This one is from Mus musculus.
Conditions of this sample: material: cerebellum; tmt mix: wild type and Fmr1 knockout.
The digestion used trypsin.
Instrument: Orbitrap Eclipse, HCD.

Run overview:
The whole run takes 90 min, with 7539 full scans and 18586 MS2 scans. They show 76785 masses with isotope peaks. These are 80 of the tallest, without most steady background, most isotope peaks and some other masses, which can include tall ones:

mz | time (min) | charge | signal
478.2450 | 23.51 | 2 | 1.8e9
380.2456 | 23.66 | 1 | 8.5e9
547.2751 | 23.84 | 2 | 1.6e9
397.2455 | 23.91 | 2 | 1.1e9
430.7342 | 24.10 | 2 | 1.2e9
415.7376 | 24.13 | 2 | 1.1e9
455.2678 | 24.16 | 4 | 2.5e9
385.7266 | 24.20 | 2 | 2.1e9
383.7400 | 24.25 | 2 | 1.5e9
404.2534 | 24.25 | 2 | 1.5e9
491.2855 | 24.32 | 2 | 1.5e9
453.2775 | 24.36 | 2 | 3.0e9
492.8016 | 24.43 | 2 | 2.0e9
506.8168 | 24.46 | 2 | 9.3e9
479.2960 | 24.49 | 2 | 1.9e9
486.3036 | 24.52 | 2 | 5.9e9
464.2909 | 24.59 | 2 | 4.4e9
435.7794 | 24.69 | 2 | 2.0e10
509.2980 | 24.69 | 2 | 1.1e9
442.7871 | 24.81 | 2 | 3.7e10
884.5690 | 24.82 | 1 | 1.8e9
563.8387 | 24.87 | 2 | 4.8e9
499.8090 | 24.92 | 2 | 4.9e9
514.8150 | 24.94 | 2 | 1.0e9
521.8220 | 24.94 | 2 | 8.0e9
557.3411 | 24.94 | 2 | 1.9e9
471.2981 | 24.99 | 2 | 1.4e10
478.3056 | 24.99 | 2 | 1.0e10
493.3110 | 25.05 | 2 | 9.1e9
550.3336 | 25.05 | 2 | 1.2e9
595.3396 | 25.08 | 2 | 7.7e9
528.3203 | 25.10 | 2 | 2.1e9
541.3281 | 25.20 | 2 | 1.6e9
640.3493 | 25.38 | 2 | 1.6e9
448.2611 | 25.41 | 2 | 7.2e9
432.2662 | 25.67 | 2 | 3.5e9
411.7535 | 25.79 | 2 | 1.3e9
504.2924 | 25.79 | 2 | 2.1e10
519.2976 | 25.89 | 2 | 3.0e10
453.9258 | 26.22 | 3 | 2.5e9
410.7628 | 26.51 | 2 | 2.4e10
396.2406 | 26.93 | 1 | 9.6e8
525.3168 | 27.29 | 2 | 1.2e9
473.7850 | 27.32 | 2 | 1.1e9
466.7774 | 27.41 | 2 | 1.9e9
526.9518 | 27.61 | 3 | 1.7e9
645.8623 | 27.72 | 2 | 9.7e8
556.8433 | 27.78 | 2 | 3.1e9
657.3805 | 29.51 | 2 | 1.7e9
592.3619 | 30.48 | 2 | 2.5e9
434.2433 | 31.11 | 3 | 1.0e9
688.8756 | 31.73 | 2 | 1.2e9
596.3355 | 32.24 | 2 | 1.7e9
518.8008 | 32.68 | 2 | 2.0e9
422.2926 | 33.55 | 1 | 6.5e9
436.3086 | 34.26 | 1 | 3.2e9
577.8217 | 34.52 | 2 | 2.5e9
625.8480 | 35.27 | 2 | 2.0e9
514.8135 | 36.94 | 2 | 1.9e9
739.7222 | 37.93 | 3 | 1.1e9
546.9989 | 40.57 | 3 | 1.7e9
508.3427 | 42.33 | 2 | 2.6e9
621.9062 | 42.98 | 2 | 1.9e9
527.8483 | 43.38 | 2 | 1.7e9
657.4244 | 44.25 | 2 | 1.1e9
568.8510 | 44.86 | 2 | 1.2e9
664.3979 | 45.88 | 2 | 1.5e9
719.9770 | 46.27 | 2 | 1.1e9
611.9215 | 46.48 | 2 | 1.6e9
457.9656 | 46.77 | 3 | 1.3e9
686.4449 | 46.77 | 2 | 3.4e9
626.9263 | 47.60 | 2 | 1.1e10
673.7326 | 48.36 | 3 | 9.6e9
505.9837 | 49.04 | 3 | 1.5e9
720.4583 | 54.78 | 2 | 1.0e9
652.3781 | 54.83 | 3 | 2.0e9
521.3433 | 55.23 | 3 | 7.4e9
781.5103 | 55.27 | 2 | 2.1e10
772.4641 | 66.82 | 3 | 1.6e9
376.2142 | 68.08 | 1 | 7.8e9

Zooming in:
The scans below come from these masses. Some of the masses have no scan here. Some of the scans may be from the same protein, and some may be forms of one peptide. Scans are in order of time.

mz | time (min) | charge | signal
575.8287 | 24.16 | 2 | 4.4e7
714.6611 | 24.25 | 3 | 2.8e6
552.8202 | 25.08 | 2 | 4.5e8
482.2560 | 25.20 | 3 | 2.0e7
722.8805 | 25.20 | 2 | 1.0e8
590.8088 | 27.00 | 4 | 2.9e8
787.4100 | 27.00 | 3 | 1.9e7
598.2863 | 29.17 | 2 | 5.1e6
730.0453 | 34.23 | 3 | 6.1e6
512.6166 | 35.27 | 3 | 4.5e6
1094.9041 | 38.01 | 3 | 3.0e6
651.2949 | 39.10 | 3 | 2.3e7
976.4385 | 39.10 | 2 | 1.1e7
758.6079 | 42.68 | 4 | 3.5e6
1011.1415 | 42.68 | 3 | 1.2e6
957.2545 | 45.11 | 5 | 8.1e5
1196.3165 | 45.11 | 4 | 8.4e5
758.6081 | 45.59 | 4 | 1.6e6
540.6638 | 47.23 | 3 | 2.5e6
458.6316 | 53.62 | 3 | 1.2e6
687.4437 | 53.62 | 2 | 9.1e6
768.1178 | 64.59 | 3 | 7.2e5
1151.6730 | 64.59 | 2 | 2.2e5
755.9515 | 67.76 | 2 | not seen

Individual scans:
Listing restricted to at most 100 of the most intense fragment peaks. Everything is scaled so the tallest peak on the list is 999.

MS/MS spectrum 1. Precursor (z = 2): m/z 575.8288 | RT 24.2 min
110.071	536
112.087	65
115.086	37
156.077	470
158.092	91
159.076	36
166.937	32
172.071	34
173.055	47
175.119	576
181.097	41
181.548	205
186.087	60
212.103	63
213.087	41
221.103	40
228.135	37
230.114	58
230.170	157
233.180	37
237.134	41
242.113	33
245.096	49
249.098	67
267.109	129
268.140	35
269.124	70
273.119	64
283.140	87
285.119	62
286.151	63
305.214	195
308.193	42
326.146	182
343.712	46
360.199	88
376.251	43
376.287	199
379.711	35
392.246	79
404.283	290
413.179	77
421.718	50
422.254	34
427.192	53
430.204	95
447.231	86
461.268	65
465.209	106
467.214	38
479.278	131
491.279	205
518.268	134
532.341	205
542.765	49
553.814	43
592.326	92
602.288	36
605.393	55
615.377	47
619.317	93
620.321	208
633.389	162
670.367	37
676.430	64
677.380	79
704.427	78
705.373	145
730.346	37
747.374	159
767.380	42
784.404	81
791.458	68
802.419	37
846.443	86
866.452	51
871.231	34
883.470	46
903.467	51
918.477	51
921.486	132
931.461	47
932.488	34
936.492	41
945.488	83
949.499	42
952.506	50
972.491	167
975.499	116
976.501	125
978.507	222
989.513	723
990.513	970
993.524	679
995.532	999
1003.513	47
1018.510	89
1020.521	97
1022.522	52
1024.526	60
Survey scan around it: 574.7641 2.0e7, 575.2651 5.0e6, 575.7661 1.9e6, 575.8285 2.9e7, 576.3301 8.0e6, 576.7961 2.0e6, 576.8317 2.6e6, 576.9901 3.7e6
Putative peptide: [+304.2071]-VQTASGQR, very strong
From: Neurocan core protein (Ncan, P55066)
Explained peaks: 175.119 [y1] | 360.199 [y3] | 447.231 [y4] | 518.268 [y5] | 619.317 [y6] | 747.374 [y7] | 404.283 [b1] | 532.341 [b2] | 633.389 [b3] | 704.427 [b4] | 791.458 [b5] | 158.092 [y1-NH3] | 286.151 [y2-NH3] | 430.204 [y4-NH3] | 602.288 [y6-NH3] | 730.346 [y7-NH3] | 615.377 [b3-H2O] | 376.287 [a1] | 605.393 [a3] | 676.430 [a4] | 273.119 [internal SGQ] | 112.087 [immonium R-NH3] | 305.214 [whole tag]

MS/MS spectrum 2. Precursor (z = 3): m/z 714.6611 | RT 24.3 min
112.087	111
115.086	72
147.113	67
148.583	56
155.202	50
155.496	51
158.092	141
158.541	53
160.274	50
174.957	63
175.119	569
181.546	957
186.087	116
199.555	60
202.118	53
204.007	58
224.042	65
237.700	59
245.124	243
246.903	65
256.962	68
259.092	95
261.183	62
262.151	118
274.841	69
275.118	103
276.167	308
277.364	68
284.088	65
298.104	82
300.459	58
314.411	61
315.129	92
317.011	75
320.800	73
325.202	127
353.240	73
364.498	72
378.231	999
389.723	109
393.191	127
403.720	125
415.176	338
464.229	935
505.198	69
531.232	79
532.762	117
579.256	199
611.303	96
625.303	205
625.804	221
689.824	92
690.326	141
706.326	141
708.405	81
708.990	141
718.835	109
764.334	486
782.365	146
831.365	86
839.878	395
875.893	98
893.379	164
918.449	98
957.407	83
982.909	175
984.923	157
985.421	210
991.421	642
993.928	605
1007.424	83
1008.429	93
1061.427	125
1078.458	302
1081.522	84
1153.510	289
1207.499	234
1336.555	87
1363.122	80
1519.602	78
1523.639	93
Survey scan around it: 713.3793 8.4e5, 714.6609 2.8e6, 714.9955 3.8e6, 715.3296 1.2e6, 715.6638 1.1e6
Putative peptide: [+304.2071]-SREEEEGQEGQDAMSR, very strong
From: Protein unc-13 homolog A (Unc13a, Q4KUS2)
Explained peaks: 175.119 [y1] | 262.151 [y2] | 393.191 [y3] | 464.229 [y4] | 579.256 [y5] | 764.334 [y7] | 893.379 [y8] | 1078.458 [y10] | 1207.499 [y11] | 1336.555 [y12] | 403.720 [b4++] | 532.762 [b6++] | 625.303 [b8++] | 689.824 [b9++] | 782.365 [b11++] | 839.878 [b12++] | 158.092 [y1-NH3] | 245.124 [y2-NH3] | 1061.427 [y10-NH3] | 918.449 [b5-NH3] | 831.365 [b12-NH3++] | 708.990 [parent-NH3+++] | 315.129 [internal EGQ] | 112.087 [immonium R-NH3] | 625.804 [b8++ 13C] | 690.326 [b9++ 13C]

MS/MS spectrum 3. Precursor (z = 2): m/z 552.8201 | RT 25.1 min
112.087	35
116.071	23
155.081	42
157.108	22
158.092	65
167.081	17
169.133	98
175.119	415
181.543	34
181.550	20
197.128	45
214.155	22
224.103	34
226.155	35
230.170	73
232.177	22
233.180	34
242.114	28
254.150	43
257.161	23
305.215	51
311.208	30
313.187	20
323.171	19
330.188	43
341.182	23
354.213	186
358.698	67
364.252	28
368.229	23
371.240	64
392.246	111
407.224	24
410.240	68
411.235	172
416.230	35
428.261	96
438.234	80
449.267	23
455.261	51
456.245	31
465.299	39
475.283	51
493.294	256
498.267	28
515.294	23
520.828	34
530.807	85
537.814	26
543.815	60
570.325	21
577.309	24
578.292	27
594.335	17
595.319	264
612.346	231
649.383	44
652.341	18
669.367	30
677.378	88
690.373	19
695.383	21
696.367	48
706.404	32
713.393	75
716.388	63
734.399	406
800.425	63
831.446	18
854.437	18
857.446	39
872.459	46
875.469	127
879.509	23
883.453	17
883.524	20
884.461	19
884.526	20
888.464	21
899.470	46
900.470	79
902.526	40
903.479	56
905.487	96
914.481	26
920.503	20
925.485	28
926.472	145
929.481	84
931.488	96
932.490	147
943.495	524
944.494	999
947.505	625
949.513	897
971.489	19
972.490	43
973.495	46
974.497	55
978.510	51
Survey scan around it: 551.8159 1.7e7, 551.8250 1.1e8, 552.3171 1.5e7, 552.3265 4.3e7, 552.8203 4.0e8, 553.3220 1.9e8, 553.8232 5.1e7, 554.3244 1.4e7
Putative peptide: [+304.2071]-STPSGPVR, very strong
From: RNA binding motif protein, X-linked-like-1 (Rbmxl1, Q91VM5)
Explained peaks: 175.119 [y1] | 371.240 [y3] | 428.261 [y4] | 515.294 [y5] | 612.346 [y6] | 713.393 [y7] | 392.246 [b1] | 493.294 [b2] | 677.378 [b4] | 734.399 [b5] | 831.446 [b6] | 157.108 [y1-H2O] | 158.092 [y1-NH3] | 257.161 [y2-NH3] | 354.213 [y3-NH3] | 411.235 [y4-NH3] | 498.267 [y5-NH3] | 594.335 [y6-H2O] | 595.319 [y6-NH3] | 695.383 [y7-H2O] | 696.367 [y7-NH3] | 475.283 [b2-H2O] | 716.388 [b5-H2O] | 364.252 [a1] | 465.299 [a2] | 649.383 [a4] | 706.404 [a5] | 543.815 [parent-H2O++] | 224.103 [internal PSG-H2O] | 242.114 [internal PSG] | 254.150 [internal GPV] | 341.182 [internal SGPV] | 438.234 [internal PSGPV] | 112.087 [immonium R-NH3] | 305.215 [whole tag]

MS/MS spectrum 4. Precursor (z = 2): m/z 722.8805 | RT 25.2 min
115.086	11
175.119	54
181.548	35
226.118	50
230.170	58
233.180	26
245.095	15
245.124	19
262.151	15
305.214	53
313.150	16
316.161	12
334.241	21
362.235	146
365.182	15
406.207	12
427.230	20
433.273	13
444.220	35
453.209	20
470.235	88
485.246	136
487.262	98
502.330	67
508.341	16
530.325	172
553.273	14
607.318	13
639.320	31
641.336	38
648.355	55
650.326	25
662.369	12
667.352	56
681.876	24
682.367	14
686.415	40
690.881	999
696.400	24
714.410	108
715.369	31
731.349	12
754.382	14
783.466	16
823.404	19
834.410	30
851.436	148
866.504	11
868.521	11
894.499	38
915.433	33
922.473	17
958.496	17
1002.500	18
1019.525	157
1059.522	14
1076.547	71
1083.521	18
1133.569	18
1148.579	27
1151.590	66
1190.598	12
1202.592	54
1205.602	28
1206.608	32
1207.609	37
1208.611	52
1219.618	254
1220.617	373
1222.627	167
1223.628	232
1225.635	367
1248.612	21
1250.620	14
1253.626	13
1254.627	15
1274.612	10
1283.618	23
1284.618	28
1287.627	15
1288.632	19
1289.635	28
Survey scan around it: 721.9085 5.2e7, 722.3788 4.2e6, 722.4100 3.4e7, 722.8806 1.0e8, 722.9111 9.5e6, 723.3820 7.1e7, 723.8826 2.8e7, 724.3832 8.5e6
Putative peptide: [+304.2071]-GPAPSPM[+15.9949]PQSR, very strong
From: Spectrin beta chain (Sptbn2, Q68FG2)
Explained peaks: 175.119 [y1] | 262.151 [y2] | 487.262 [y4] | 731.349 [y6] | 915.433 [y8] | 1083.521 [y10] | 362.235 [b1] | 530.325 [b3] | 714.410 [b5] | 958.496 [b7] | 245.124 [y2-NH3] | 470.235 [y4-NH3] | 667.352 [y6-CH4SO] | 754.382 [y7-CH4SO] | 851.436 [y8-CH4SO] | 922.473 [y9-CH4SO] | 1019.525 [y10-CH4SO] | 696.400 [b5-H2O] | 894.499 [b7-CH4SO] | 334.241 [a1] | 502.330 [a3] | 686.415 [a5] | 690.881 [parent-CH4SO++] | 305.214 [whole tag]

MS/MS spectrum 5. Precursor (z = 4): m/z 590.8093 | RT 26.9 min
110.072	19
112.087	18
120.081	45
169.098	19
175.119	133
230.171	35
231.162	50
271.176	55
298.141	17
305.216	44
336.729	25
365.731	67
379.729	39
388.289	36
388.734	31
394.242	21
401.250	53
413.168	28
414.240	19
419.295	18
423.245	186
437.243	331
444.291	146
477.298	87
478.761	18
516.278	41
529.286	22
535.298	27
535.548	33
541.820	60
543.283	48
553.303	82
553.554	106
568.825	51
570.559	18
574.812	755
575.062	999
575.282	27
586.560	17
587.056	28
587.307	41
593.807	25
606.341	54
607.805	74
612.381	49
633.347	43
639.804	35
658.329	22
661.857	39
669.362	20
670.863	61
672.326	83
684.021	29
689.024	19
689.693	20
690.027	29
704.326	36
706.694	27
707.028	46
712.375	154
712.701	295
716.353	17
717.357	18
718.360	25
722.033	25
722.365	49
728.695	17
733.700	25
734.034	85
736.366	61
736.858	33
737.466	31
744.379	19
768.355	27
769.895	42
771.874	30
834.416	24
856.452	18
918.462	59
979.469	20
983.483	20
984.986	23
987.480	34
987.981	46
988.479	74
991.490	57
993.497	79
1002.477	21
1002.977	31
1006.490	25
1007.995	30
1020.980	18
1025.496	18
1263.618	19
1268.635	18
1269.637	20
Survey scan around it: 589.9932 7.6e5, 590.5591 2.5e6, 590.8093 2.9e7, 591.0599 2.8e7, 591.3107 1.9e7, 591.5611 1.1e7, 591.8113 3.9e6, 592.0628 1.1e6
Putative peptide: [+304.2071]-RPAEDM[+15.9949]EEEQAFK[+304.2071]R, very strong
From: Heterogeneous nuclear ribonucleoprotein K (Hnrnpk, P61979)
Explained peaks: 175.119 [y1] | 477.298 [y5++] | 541.820 [y6++] | 606.341 [y7++] | 670.863 [y8++] | 744.379 [y9++] | 231.162 [b1++] | 379.729 [b4++] | 437.243 [b5++] | 575.282 [b7++] | 639.804 [b8++] | 704.326 [b9++] | 768.355 [b10++] | 737.466 [y3-NH3] | 661.857 [y8-H2O++] | 271.176 [b2-NH3++] | 612.381 [b3-NH3] | 856.452 [b5-NH3] | 574.812 [parent-CH4SO++++] | 586.560 [parent-NH3++++] | 112.087 [immonium R-NH3] | 120.081 [immonium F] | 305.216 [whole tag] | 575.062 [parent-CH4SO++++ 13C]

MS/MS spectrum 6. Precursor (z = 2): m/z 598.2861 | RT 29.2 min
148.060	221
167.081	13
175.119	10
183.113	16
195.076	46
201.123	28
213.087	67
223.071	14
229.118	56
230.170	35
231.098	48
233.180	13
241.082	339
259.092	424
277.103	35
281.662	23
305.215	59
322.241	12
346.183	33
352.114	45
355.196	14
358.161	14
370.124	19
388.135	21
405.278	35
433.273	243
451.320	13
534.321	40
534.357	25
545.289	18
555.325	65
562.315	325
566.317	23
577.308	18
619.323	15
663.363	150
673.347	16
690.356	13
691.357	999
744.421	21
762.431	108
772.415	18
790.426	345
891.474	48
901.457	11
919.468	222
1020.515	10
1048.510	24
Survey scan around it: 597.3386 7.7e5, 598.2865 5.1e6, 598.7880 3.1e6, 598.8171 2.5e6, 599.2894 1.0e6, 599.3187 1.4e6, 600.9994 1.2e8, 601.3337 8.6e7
Putative peptide: [+304.2071]-QEEVEEE, very strong
From: Choline transporter-like protein (Slc44a2, A0A1L1SU40)
Explained peaks: 148.060 [y1] | 277.103 [y2] | 433.273 [b1] | 562.315 [b2] | 691.357 [b3] | 790.426 [b4] | 919.468 [b5] | 1048.510 [b6] | 259.092 [y2-H2O] | 388.135 [y3-H2O] | 545.289 [b2-NH3] | 673.347 [b3-H2O] | 772.415 [b4-H2O] | 901.457 [b5-H2O] | 405.278 [a1] | 534.321 [a2] | 663.363 [a3] | 762.431 [a4] | 891.474 [a5] | 1020.515 [a6] | 201.123 [internal EV-CO] | 229.118 [internal EV] | 358.161 [internal EEV] | 305.215 [whole tag]

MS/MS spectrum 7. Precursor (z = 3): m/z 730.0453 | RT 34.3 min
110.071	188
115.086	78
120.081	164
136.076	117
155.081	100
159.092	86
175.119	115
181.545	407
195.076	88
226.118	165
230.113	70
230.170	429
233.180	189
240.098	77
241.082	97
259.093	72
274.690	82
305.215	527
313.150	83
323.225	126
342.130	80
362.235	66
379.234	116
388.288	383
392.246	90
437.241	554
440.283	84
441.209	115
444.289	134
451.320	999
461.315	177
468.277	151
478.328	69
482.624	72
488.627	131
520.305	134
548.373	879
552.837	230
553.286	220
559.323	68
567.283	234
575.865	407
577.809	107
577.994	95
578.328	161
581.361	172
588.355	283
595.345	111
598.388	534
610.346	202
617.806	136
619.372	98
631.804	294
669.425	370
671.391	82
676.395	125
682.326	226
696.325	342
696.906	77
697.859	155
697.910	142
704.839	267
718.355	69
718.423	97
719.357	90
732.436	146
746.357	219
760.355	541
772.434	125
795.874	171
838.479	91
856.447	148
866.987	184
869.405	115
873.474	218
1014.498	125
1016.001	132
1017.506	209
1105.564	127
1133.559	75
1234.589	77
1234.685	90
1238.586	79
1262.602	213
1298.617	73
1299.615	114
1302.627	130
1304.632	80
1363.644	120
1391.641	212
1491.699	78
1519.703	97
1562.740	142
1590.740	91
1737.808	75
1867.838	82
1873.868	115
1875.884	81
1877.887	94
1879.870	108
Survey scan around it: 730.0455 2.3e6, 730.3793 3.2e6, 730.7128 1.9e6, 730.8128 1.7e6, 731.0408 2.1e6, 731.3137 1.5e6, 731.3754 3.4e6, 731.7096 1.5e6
Putative peptide: [+304.2071]-RPAEDMEEEQAFK[+304.2071], very strong
From: Heterogeneous nuclear ribonucleoprotein K (Hnrnpk, P61979)
Explained peaks: 451.320 [y1] | 598.388 [y2] | 669.425 [y3] | 461.315 [b1] | 873.474 [b5] | 437.241 [b5++] | 1133.559 [b7] | 567.283 [b7++] | 1262.602 [b8] | 631.804 [b8++] | 1391.641 [b9] | 696.325 [b9++] | 1519.703 [b10] | 760.355 [b10++] | 1590.740 [b11] | 795.874 [b11++] | 1737.808 [b12] | 869.405 [b12++] | 581.361 [y2-NH3] | 1298.617 [y8-NH3] | 856.447 [b5-NH3] | 1105.564 [a7] | 1363.644 [a9] | 1491.699 [a10] | 1562.740 [a11] | 120.081 [immonium F] | 305.215 [whole tag] | 1299.615 [y8-NH3 13C]

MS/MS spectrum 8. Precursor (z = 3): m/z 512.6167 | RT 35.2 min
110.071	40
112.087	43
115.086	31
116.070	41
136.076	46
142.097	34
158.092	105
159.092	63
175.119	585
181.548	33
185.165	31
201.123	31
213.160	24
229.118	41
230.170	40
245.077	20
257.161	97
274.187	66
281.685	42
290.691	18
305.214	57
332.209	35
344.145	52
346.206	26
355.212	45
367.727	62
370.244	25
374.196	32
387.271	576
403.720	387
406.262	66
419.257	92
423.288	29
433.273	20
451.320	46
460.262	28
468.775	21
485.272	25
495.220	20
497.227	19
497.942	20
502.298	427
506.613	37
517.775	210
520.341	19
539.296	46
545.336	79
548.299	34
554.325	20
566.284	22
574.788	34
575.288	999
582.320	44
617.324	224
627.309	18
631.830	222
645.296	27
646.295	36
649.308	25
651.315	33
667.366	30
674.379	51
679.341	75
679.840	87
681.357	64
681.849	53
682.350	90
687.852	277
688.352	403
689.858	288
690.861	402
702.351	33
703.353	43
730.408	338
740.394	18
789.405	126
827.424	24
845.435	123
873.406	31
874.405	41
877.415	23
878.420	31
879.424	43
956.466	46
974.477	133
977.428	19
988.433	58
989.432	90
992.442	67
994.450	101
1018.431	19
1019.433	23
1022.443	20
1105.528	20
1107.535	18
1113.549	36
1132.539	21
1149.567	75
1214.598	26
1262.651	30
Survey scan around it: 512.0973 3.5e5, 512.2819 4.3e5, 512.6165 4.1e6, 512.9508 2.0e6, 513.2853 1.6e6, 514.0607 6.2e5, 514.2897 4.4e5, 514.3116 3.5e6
Putative peptide: [+304.2071]-TREDLDDLVR, very strong
From: L-xylulose reductase (Dcxr, Q91X52)
Explained peaks: 175.119 [y1] | 274.187 [y2] | 387.271 [y3] | 502.298 [y4] | 617.324 [y5] | 730.408 [y6] | 845.435 [y7] | 974.477 [y8] | 406.262 [b1] | 281.685 [b2++] | 346.206 [b3++] | 403.720 [b4++] | 460.262 [b5++] | 517.775 [b6++] | 1149.567 [b7] | 575.288 [b7++] | 1262.651 [b8] | 631.830 [b8++] | 158.092 [y1-NH3] | 257.161 [y2-NH3] | 370.244 [y3-NH3] | 485.272 [y4-NH3] | 827.424 [y7-H2O] | 956.466 [y8-H2O] | 1113.549 [y9-NH3] | 545.336 [b2-NH3] | 674.379 [b3-NH3] | 789.405 [b4-NH3] | 1132.539 [b7-NH3] | 566.284 [b7-H2O++] | 506.613 [parent-H2O+++] | 185.165 [internal LV-CO] | 201.123 [internal DL-CO] | 213.160 [internal LV] | 229.118 [internal DL] | 245.077 [internal ED] | 344.145 [internal DLD] | 112.087 [immonium R-NH3] | 305.214 [whole tag]

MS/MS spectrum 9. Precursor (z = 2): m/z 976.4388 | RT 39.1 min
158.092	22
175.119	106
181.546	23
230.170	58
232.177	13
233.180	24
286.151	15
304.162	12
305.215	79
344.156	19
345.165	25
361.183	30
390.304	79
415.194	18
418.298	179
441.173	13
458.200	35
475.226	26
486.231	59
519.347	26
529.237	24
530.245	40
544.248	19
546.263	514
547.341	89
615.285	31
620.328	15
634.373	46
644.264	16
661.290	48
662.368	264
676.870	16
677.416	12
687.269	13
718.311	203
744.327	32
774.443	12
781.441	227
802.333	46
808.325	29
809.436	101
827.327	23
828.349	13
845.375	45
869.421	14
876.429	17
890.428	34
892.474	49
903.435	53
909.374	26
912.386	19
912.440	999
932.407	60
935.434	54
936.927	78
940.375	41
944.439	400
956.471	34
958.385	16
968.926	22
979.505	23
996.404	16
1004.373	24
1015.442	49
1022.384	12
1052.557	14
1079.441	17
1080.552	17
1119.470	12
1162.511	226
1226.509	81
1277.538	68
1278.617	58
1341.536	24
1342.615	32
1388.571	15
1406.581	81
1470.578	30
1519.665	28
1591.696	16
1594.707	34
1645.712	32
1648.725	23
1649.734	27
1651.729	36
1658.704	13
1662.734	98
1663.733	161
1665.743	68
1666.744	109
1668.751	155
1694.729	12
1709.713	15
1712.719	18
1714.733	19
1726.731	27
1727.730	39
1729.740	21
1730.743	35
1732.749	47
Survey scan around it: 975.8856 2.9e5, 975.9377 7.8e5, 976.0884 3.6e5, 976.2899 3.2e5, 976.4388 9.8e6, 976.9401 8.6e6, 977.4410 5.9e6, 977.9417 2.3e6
Putative peptide: [+304.2071]-LEDFM[+15.9949]STM[+15.9949]DANGER, very strong
From: Spectrin beta chain (Sptbn2, Q68FG2)
Explained peaks: 175.119 [y1] | 304.162 [y2] | 361.183 [y3] | 475.226 [y4] | 546.263 [y5] | 661.290 [y6] | 808.325 [y7] | 909.374 [y8] | 996.404 [y9] | 418.298 [b1] | 547.341 [b2] | 662.368 [b3] | 809.436 [b4] | 956.471 [b5] | 1591.696 [b11] | 1648.725 [b12] | 158.092 [y1-NH3] | 286.151 [y2-H2O] | 344.156 [y3-NH3] | 458.200 [y4-NH3] | 529.237 [y5-NH3] | 644.264 [y6-NH3] | 744.327 [y7-CH4SO] | 845.375 [y8-CH4SO] | 932.407 [y9-CH4SO] | 1079.441 [y10-CH4SO] | 1226.509 [y11-CH4SO] | 1341.536 [y12-CH4SO] | 1470.578 [y13-CH4SO] | 892.474 [b5-CH4SO] | 979.505 [b6-CH4SO] | 1080.552 [b7-CH4SO] | 1342.615 [b9-CH4SO] | 390.304 [a1] | 519.347 [a2] | 634.373 [a3] | 781.441 [a4] | 944.439 [parent-CH4SO++] | 305.215 [whole tag] | 1649.734 [b12 13C]

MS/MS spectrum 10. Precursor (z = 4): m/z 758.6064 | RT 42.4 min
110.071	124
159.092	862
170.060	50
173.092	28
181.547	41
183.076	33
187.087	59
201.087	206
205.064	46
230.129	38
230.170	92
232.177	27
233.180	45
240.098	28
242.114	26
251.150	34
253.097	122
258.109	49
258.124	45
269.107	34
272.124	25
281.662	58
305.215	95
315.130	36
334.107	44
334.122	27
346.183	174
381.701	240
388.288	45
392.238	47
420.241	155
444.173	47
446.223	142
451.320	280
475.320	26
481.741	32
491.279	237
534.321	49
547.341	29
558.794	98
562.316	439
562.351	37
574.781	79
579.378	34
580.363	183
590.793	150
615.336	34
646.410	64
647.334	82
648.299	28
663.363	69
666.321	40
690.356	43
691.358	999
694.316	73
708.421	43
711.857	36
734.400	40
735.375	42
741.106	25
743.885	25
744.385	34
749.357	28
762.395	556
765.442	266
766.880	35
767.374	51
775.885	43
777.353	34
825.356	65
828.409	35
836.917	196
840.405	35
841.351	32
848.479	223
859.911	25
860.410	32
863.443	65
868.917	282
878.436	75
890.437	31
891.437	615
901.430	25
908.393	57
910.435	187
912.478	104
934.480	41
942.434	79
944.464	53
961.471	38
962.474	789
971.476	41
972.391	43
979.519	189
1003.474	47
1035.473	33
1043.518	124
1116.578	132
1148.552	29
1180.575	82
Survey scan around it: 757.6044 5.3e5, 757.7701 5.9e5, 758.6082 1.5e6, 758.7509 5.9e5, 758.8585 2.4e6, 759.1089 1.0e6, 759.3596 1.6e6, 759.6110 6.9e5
Putative peptide: [+304.2071]-DAAEAEAWM[+15.9949]GEQELHMM[+15.9949]GQEK[+304.2071], very strong
From: Spectrin beta chain (Sptbn2, Q68FG2)
Explained peaks: 451.320 [y1] | 580.363 [y2] | 708.421 [y3] | 765.442 [y4] | 912.478 [y5] | 1043.518 [y6] | 1180.575 [y7] | 590.793 [y7++] | 647.334 [y8++] | 711.857 [y9++] | 775.885 [y10++] | 840.405 [y11++] | 868.917 [y12++] | 942.434 [y13++] | 1035.473 [y14++] | 420.241 [b1] | 491.279 [b2] | 562.316 [b3] | 691.358 [b4] | 762.395 [b5] | 891.437 [b6] | 962.474 [b7] | 1148.552 [b8] | 562.351 [y2-H2O] | 848.479 [y5-CH4SO] | 979.519 [y6-CH4SO] | 1116.578 [y7-CH4SO] | 558.794 [y7-CH4SO++] | 615.336 [y8-CH4SO++] | 743.885 [y10-CH4SO++] | 766.880 [y10-H2O++] | 767.374 [y10-NH3++] | 836.917 [y12-CH4SO++] | 859.911 [y12-H2O++] | 860.410 [y12-NH3++] | 910.435 [y13-CH4SO++] | 1003.474 [y14-CH4SO++] | 744.385 [b5-H2O] | 944.464 [b7-H2O] | 534.321 [a3] | 663.363 [a4] | 734.400 [a5] | 863.443 [a6] | 934.480 [a7] | 173.092 [internal AE-CO] | 183.076 [internal AE-H2O] | 201.087 [internal AE] | 205.064 [internal M[+15.9949]G] | 230.129 [internal AW-CO] | 240.098 [internal EQ-H2O] | 251.150 [internal LH] | 258.109 [internal EQ] | 258.124 [internal AW] | 269.107 [internal HM] | 272.124 [internal AAE] | 315.130 [internal GEQ] | 334.107 [internal M[+15.9949]GE] | 334.122 [internal WM[+15.9949]] | 444.173 [internal GEQE] | 110.071 [immonium H] | 159.092 [immonium W] | 305.215 [whole tag]

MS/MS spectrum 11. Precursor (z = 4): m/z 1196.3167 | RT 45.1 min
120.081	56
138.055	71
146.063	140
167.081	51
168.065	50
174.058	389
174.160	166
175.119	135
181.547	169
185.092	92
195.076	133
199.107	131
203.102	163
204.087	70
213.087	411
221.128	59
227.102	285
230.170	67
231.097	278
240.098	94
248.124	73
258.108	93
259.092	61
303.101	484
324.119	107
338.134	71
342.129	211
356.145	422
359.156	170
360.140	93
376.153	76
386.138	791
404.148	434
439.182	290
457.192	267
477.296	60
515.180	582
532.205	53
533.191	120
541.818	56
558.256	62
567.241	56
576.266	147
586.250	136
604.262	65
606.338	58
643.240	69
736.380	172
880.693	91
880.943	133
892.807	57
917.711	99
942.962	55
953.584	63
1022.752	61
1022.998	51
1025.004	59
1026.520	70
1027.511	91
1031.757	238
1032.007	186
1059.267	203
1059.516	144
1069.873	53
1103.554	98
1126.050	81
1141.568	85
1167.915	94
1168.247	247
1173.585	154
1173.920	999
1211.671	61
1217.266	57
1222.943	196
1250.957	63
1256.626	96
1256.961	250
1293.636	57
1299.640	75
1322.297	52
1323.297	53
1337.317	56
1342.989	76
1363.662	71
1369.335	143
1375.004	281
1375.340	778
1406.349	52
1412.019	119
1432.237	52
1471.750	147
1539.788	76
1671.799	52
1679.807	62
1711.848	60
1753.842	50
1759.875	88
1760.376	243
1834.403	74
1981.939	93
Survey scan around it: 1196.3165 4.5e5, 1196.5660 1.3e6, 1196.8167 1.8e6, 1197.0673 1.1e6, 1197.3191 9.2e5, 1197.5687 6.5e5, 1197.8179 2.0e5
Compared with scan 5, the neutral mass is about 2422.03 Da heavier. The peaks in common include that scan's y1, y5++, y6++ and y7++.
Putative peptide: [+42.0106]-METEQPEETFPNTETNGEFGK[+304.2071]RPAEDMEEEQAFK[+304.2071]R, strong
From: Heterogeneous nuclear ribonucleoprotein K (Hnrnpk, P61979)
Explained peaks: 175.119 [y1] | 953.584 [y5] | 477.296 [y5++] | 541.818 [y6++] | 1211.671 [y7] | 606.338 [y7++] | 1471.750 [y9] | 736.380 [y9++] | 892.807 [y17+++] | 1026.520 [y21+++] | 1759.875 [y25++] | 1173.585 [y25+++] | 174.058 [b1] | 303.101 [b2] | 404.148 [b3] | 533.191 [b4] | 386.138 [b3-H2O] | 515.180 [b4-H2O] | 643.240 [b5-H2O] | 146.063 [a1] | 376.153 [a3] | 338.134 [internal PEE-H2O] | 342.129 [internal ETE-H2O] | 356.145 [internal PEE] | 359.156 [internal TEQ] | 360.140 [internal ETE] | 457.192 [internal PEET] | 604.262 [internal PEETF] | 120.081 [immonium F] | 1760.376 [y25++ 13C]

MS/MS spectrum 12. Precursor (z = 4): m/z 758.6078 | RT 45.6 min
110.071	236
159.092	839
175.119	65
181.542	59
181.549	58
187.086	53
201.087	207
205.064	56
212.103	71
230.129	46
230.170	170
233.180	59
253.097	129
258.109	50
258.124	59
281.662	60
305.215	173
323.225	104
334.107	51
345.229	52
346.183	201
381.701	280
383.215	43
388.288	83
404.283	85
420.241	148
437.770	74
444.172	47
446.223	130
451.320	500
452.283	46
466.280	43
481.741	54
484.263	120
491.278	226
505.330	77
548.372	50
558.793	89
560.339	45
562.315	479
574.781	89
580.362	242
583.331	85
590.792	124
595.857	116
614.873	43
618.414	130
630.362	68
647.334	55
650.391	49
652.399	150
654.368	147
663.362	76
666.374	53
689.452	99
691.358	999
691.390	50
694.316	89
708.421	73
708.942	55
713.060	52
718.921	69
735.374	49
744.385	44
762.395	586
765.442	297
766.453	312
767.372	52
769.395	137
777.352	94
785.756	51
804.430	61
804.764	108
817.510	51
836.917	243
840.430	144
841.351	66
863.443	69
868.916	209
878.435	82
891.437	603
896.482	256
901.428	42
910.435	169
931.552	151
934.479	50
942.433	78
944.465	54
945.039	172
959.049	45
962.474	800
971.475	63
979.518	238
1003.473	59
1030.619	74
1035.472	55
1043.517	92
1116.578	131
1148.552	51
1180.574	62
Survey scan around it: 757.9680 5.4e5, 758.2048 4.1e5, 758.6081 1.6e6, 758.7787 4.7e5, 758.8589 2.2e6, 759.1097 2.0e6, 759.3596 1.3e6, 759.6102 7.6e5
The same precursor as scan 10, but 3 min later. A modification may sit on another residue here, which would move the fragments between the two sites. Shared peaks include that scan's y4, y6, y7, y7++, y8++, y12++, y13++ and y14++.
Putative peptide: [+304.2071]-DAAEAEAWM[+15.9949]GEQELHM[+15.9949]MGQEK[+304.2071], strong
From: Spectrin beta chain (Sptbn2, Q68FG2)
Explained peaks: 451.320 [y1] | 580.362 [y2] | 708.421 [y3] | 765.442 [y4] | 896.482 [y5] | 1043.517 [y6] | 1180.574 [y7] | 590.792 [y7++] | 647.334 [y8++] | 868.916 [y12++] | 942.433 [y13++] | 1035.472 [y14++] | 420.241 [b1] | 491.278 [b2] | 562.315 [b3] | 691.358 [b4] | 762.395 [b5] | 891.437 [b6] | 962.474 [b7] | 1148.552 [b8] | 691.390 [y3-NH3] | 979.518 [y6-CH4SO] | 1116.578 [y7-CH4SO] | 558.793 [y7-CH4SO++] | 767.372 [y10-NH3++] | 836.917 [y12-CH4SO++] | 910.435 [y13-CH4SO++] | 1003.473 [y14-CH4SO++] | 744.385 [b5-H2O] | 944.465 [b7-H2O] | 663.362 [a4] | 863.443 [a6] | 934.479 [a7] | 201.087 [internal AE] | 205.064 [internal M[+15.9949]G] | 230.129 [internal AW-CO] | 258.109 [internal EQ] | 258.124 [internal AW] | 334.107 [internal M[+15.9949]GE] | 444.172 [internal GEQE] | 110.071 [immonium H] | 159.092 [immonium W] | 305.215 [whole tag]

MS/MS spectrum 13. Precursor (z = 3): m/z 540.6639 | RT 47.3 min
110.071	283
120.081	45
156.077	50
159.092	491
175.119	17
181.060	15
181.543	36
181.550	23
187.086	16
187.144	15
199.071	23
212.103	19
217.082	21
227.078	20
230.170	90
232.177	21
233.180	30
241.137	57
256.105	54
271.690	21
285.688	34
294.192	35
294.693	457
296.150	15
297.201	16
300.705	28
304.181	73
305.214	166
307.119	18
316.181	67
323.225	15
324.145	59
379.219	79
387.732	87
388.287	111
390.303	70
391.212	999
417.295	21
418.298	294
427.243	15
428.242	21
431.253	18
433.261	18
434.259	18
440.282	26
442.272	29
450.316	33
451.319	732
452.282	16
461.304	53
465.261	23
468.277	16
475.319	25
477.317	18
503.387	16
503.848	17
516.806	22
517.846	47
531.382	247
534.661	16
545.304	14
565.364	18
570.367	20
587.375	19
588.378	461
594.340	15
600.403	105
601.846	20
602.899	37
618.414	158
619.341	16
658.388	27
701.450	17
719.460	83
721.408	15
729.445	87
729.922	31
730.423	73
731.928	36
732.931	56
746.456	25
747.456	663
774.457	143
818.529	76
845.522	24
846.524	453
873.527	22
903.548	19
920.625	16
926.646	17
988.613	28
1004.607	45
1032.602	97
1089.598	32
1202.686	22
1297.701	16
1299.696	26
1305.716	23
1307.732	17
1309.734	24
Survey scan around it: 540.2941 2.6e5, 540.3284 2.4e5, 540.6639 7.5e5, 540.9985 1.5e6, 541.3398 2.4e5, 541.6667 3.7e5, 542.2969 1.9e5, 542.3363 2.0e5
Putative peptide: [+304.2071]-LISEVWHK[+304.2071], very strong
From: Ubiquitin carboxyl-terminal hydrolase 20 (Usp20, Q8C6M1)
Explained peaks: 451.319 [y1] | 588.378 [y2] | 294.693 [y2++] | 774.457 [y3] | 387.732 [y3++] | 873.527 [y4] | 1089.598 [y6] | 545.304 [y6++] | 1202.686 [y7] | 601.846 [y7++] | 418.298 [b1] | 531.382 [b2] | 618.414 [b3] | 747.456 [b4] | 846.524 [b5] | 1032.602 [b6] | 570.367 [y2-H2O] | 379.219 [y3-NH3++] | 600.403 [b3-H2O] | 729.445 [b4-H2O] | 390.303 [a1] | 503.387 [a2] | 719.460 [a4] | 818.529 [a5] | 1004.607 [a6] | 534.661 [parent-H2O+++] | 199.071 [internal SE-H2O] | 217.082 [internal SE] | 296.150 [internal WH-CO] | 324.145 [internal WH] | 110.071 [immonium H] | 159.092 [immonium W] | 305.214 [whole tag]

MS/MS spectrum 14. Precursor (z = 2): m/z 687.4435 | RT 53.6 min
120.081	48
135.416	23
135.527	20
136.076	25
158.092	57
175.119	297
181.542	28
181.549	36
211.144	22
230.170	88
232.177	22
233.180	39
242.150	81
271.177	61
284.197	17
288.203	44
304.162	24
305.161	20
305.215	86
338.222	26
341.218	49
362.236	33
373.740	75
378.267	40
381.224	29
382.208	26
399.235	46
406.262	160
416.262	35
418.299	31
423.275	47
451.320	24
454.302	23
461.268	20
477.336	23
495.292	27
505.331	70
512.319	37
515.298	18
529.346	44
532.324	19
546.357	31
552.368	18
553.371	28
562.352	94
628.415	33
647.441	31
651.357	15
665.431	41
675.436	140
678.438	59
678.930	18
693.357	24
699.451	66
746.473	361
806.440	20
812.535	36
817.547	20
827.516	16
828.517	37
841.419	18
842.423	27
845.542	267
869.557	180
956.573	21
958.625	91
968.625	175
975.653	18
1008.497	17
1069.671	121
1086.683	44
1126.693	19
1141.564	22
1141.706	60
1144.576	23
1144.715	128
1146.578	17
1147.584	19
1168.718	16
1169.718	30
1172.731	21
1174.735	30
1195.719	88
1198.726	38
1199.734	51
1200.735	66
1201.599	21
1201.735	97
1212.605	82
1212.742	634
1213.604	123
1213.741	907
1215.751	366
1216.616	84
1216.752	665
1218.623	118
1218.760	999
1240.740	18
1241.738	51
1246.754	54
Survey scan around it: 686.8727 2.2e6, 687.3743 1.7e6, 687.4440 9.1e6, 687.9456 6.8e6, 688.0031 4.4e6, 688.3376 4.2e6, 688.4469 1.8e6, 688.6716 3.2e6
Putative peptide: [+304.2071]-TVGLAVLQLR, very strong
From: Protein unc-13 homolog A (Unc13a, Q4KUS2)
Explained peaks: 175.119 [y1] | 288.203 [y2] | 416.262 [y3] | 529.346 [y4] | 628.415 [y5] | 699.451 [y6] | 812.535 [y7] | 869.557 [y8] | 968.625 [y9] | 406.262 [b1] | 505.331 [b2] | 562.352 [b3] | 675.436 [b4] | 746.473 [b5] | 845.542 [b6] | 958.625 [b7] | 1086.683 [b8] | 158.092 [y1-NH3] | 271.177 [y2-NH3] | 399.235 [y3-NH3] | 512.319 [y4-NH3] | 378.267 [a1] | 477.336 [a2] | 647.441 [a4] | 817.547 [a6] | 678.438 [parent-H2O++] | 678.930 [parent-NH3++] | 242.150 [internal GLA] | 284.197 [internal LAV] | 341.218 [internal VLQ] | 454.302 [internal VLQL] | 305.215 [whole tag]

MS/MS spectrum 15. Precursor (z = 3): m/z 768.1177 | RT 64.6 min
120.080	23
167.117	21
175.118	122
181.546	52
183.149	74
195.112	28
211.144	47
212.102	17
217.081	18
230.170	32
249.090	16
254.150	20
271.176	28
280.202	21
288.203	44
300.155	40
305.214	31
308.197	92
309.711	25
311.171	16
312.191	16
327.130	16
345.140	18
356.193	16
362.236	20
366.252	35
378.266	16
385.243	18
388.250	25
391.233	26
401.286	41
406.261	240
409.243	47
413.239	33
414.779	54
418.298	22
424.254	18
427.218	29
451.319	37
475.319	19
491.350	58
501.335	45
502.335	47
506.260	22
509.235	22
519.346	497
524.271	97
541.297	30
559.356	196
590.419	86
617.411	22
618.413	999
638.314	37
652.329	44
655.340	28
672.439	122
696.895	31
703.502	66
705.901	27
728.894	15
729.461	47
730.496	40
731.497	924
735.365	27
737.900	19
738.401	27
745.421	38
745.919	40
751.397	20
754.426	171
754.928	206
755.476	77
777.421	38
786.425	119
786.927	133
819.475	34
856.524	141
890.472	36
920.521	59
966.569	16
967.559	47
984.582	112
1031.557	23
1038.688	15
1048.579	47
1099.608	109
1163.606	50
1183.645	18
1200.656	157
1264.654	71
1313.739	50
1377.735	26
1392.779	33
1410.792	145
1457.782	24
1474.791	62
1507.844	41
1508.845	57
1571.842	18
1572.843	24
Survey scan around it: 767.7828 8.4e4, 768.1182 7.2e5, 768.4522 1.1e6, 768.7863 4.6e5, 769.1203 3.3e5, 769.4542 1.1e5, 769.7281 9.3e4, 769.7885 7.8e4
Putative peptide: [+304.2071]-TIVLPPLTDQTM[+15.9949]IGTLLR, very strong
From: Protein unc-13 homolog A (Unc13a, Q4KUS2)
Explained peaks: 175.118 [y1] | 288.203 [y2] | 401.286 [y3] | 502.335 [y4] | 559.356 [y5] | 672.439 [y6] | 819.475 [y7] | 920.521 [y8] | 1048.579 [y9] | 1163.606 [y10] | 1264.654 [y11] | 1377.735 [y12] | 1474.791 [y13] | 737.900 [y13++] | 1571.842 [y14] | 786.425 [y14++] | 406.261 [b1] | 519.346 [b2] | 618.413 [b3] | 731.497 [b4] | 1038.688 [b7] | 271.176 [y2-NH3] | 755.476 [y7-CH4SO] | 856.524 [y8-CH4SO] | 984.582 [y9-CH4SO] | 1031.557 [y9-NH3] | 1099.608 [y10-CH4SO] | 1200.656 [y11-CH4SO] | 1313.739 [y12-CH4SO] | 1410.792 [y13-CH4SO] | 705.901 [y13-CH4SO++] | 728.894 [y13-H2O++] | 1507.844 [y14-CH4SO] | 754.426 [y14-CH4SO++] | 777.421 [y14-H2O++] | 501.335 [b2-H2O] | 378.266 [a1] | 491.350 [a2] | 590.419 [a3] | 703.502 [a4] | 167.117 [internal PP-CO] | 183.149 [internal LP-CO] | 195.112 [internal PP] | 211.144 [internal LP] | 217.081 [internal TD] | 249.090 [internal TM[+15.9949]] | 308.197 [internal LPP] | 312.191 [internal PLT] | 327.130 [internal TDQ-H2O] | 345.140 [internal TDQ] | 385.243 [internal IGTL] | 409.243 [internal PPLT] | 427.218 [internal PLTD] | 524.271 [internal PPLTD] | 652.329 [internal PPLTDQ] | 305.214 [whole tag] | 738.401 [y13++ 13C] | 754.928 [y14-CH4SO++ 13C] | 786.927 [y14++ 13C] | 1508.845 [y14-CH4SO 13C] | 1572.843 [y14 13C]

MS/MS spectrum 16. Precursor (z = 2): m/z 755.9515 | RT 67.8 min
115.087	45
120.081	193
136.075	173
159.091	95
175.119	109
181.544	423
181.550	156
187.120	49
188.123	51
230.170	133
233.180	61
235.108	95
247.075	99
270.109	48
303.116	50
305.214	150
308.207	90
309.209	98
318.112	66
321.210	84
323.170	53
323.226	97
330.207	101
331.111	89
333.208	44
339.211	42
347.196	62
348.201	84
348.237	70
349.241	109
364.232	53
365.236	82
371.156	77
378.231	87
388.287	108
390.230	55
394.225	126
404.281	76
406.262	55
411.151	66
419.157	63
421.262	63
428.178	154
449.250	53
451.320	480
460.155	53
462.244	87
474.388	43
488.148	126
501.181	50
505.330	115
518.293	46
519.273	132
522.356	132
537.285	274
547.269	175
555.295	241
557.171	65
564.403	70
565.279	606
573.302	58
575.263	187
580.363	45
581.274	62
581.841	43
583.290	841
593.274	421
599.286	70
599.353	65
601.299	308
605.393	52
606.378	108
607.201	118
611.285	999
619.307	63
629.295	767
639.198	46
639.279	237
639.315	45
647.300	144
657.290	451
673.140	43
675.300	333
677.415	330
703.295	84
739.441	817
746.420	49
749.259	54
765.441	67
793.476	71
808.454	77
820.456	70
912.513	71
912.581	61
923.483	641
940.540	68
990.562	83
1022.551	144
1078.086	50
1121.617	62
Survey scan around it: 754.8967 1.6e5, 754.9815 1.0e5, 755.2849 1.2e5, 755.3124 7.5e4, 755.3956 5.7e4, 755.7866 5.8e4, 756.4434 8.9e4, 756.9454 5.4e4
Putative peptide: not identified

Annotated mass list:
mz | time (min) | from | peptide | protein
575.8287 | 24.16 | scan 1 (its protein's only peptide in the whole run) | [+304.2071]-VQTASGQR | Ncan (rests on one peptide)
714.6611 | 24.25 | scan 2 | [+304.2071]-SREEEEGQEGQDAMSR | Unc13a
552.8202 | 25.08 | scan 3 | [+304.2071]-STPSGPVR | Rbmxl1
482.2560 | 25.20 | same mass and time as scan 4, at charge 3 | [+304.2071]-GPAPSPM[+15.9949]PQSR | Sptbn2
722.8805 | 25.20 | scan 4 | [+304.2071]-GPAPSPM[+15.9949]PQSR | Sptbn2
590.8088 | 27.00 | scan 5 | [+304.2071]-RPAEDM[+15.9949]EEEQAFK[+304.2071]R | Hnrnpk
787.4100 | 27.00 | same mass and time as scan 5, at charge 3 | [+304.2071]-RPAEDM[+15.9949]EEEQAFK[+304.2071]R | Hnrnpk
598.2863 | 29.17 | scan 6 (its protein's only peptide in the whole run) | [+304.2071]-QEEVEEE | Slc44a2 (rests on one peptide)
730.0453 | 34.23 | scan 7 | [+304.2071]-RPAEDMEEEQAFK[+304.2071] | Hnrnpk
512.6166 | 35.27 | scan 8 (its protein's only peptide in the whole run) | [+304.2071]-TREDLDDLVR | Dcxr (rests on one peptide)
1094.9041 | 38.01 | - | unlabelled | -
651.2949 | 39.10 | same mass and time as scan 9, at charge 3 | [+304.2071]-LEDFM[+15.9949]STM[+15.9949]DANGER | Sptbn2
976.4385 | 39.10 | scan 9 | [+304.2071]-LEDFM[+15.9949]STM[+15.9949]DANGER | Sptbn2
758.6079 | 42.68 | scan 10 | [+304.2071]-DAAEAEAWM[+15.9949]GEQELHMM[+15.9949]GQEK[+304.2071] | Sptbn2
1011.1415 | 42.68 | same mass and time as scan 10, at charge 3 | [+304.2071]-DAAEAEAWM[+15.9949]GEQELHMM[+15.9949]GQEK[+304.2071] | Sptbn2
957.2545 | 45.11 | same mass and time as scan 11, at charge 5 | [+42.0106]-METEQPEETFPNTETNGEFGK[+304.2071]RPAEDMEEEQAFK[+304.2071]R | Hnrnpk
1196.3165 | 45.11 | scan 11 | [+42.0106]-METEQPEETFPNTETNGEFGK[+304.2071]RPAEDMEEEQAFK[+304.2071]R | Hnrnpk
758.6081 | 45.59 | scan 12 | [+304.2071]-DAAEAEAWM[+15.9949]GEQELHM[+15.9949]MGQEK[+304.2071] | Sptbn2
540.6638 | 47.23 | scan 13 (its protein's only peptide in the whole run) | [+304.2071]-LISEVWHK[+304.2071] | Usp20 (rests on one peptide)
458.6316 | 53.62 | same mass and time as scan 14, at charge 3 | [+304.2071]-TVGLAVLQLR | Unc13a
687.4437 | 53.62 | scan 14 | [+304.2071]-TVGLAVLQLR | Unc13a
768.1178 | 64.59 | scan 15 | [+304.2071]-TIVLPPLTDQTM[+15.9949]IGTLLR | Unc13a
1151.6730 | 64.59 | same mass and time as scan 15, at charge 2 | [+304.2071]-TIVLPPLTDQTM[+15.9949]IGTLLR | Unc13a
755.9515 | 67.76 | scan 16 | unlabelled | -

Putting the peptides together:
- Scans 2, 14 and 15: 3 peptides of Protein unc-13 homolog A (Unc13a, Q4KUS2). These scans cover residues 440-455, 1398-1415 and 1641-1650 of its 1712 residues.
- Scans 4, 9, 10 and 12: 3 peptides of Spectrin beta chain (Sptbn2, Q68FG2). These scans cover residues 1214-1227, 1596-1616 and 2188-2198 of its 2388 residues.
- Scans 5, 7 and 11: 3 peptides of Heterogeneous nuclear ribonucleoprotein K (Hnrnpk, P61979). These scans cover residues 1-35 of its 463 residues.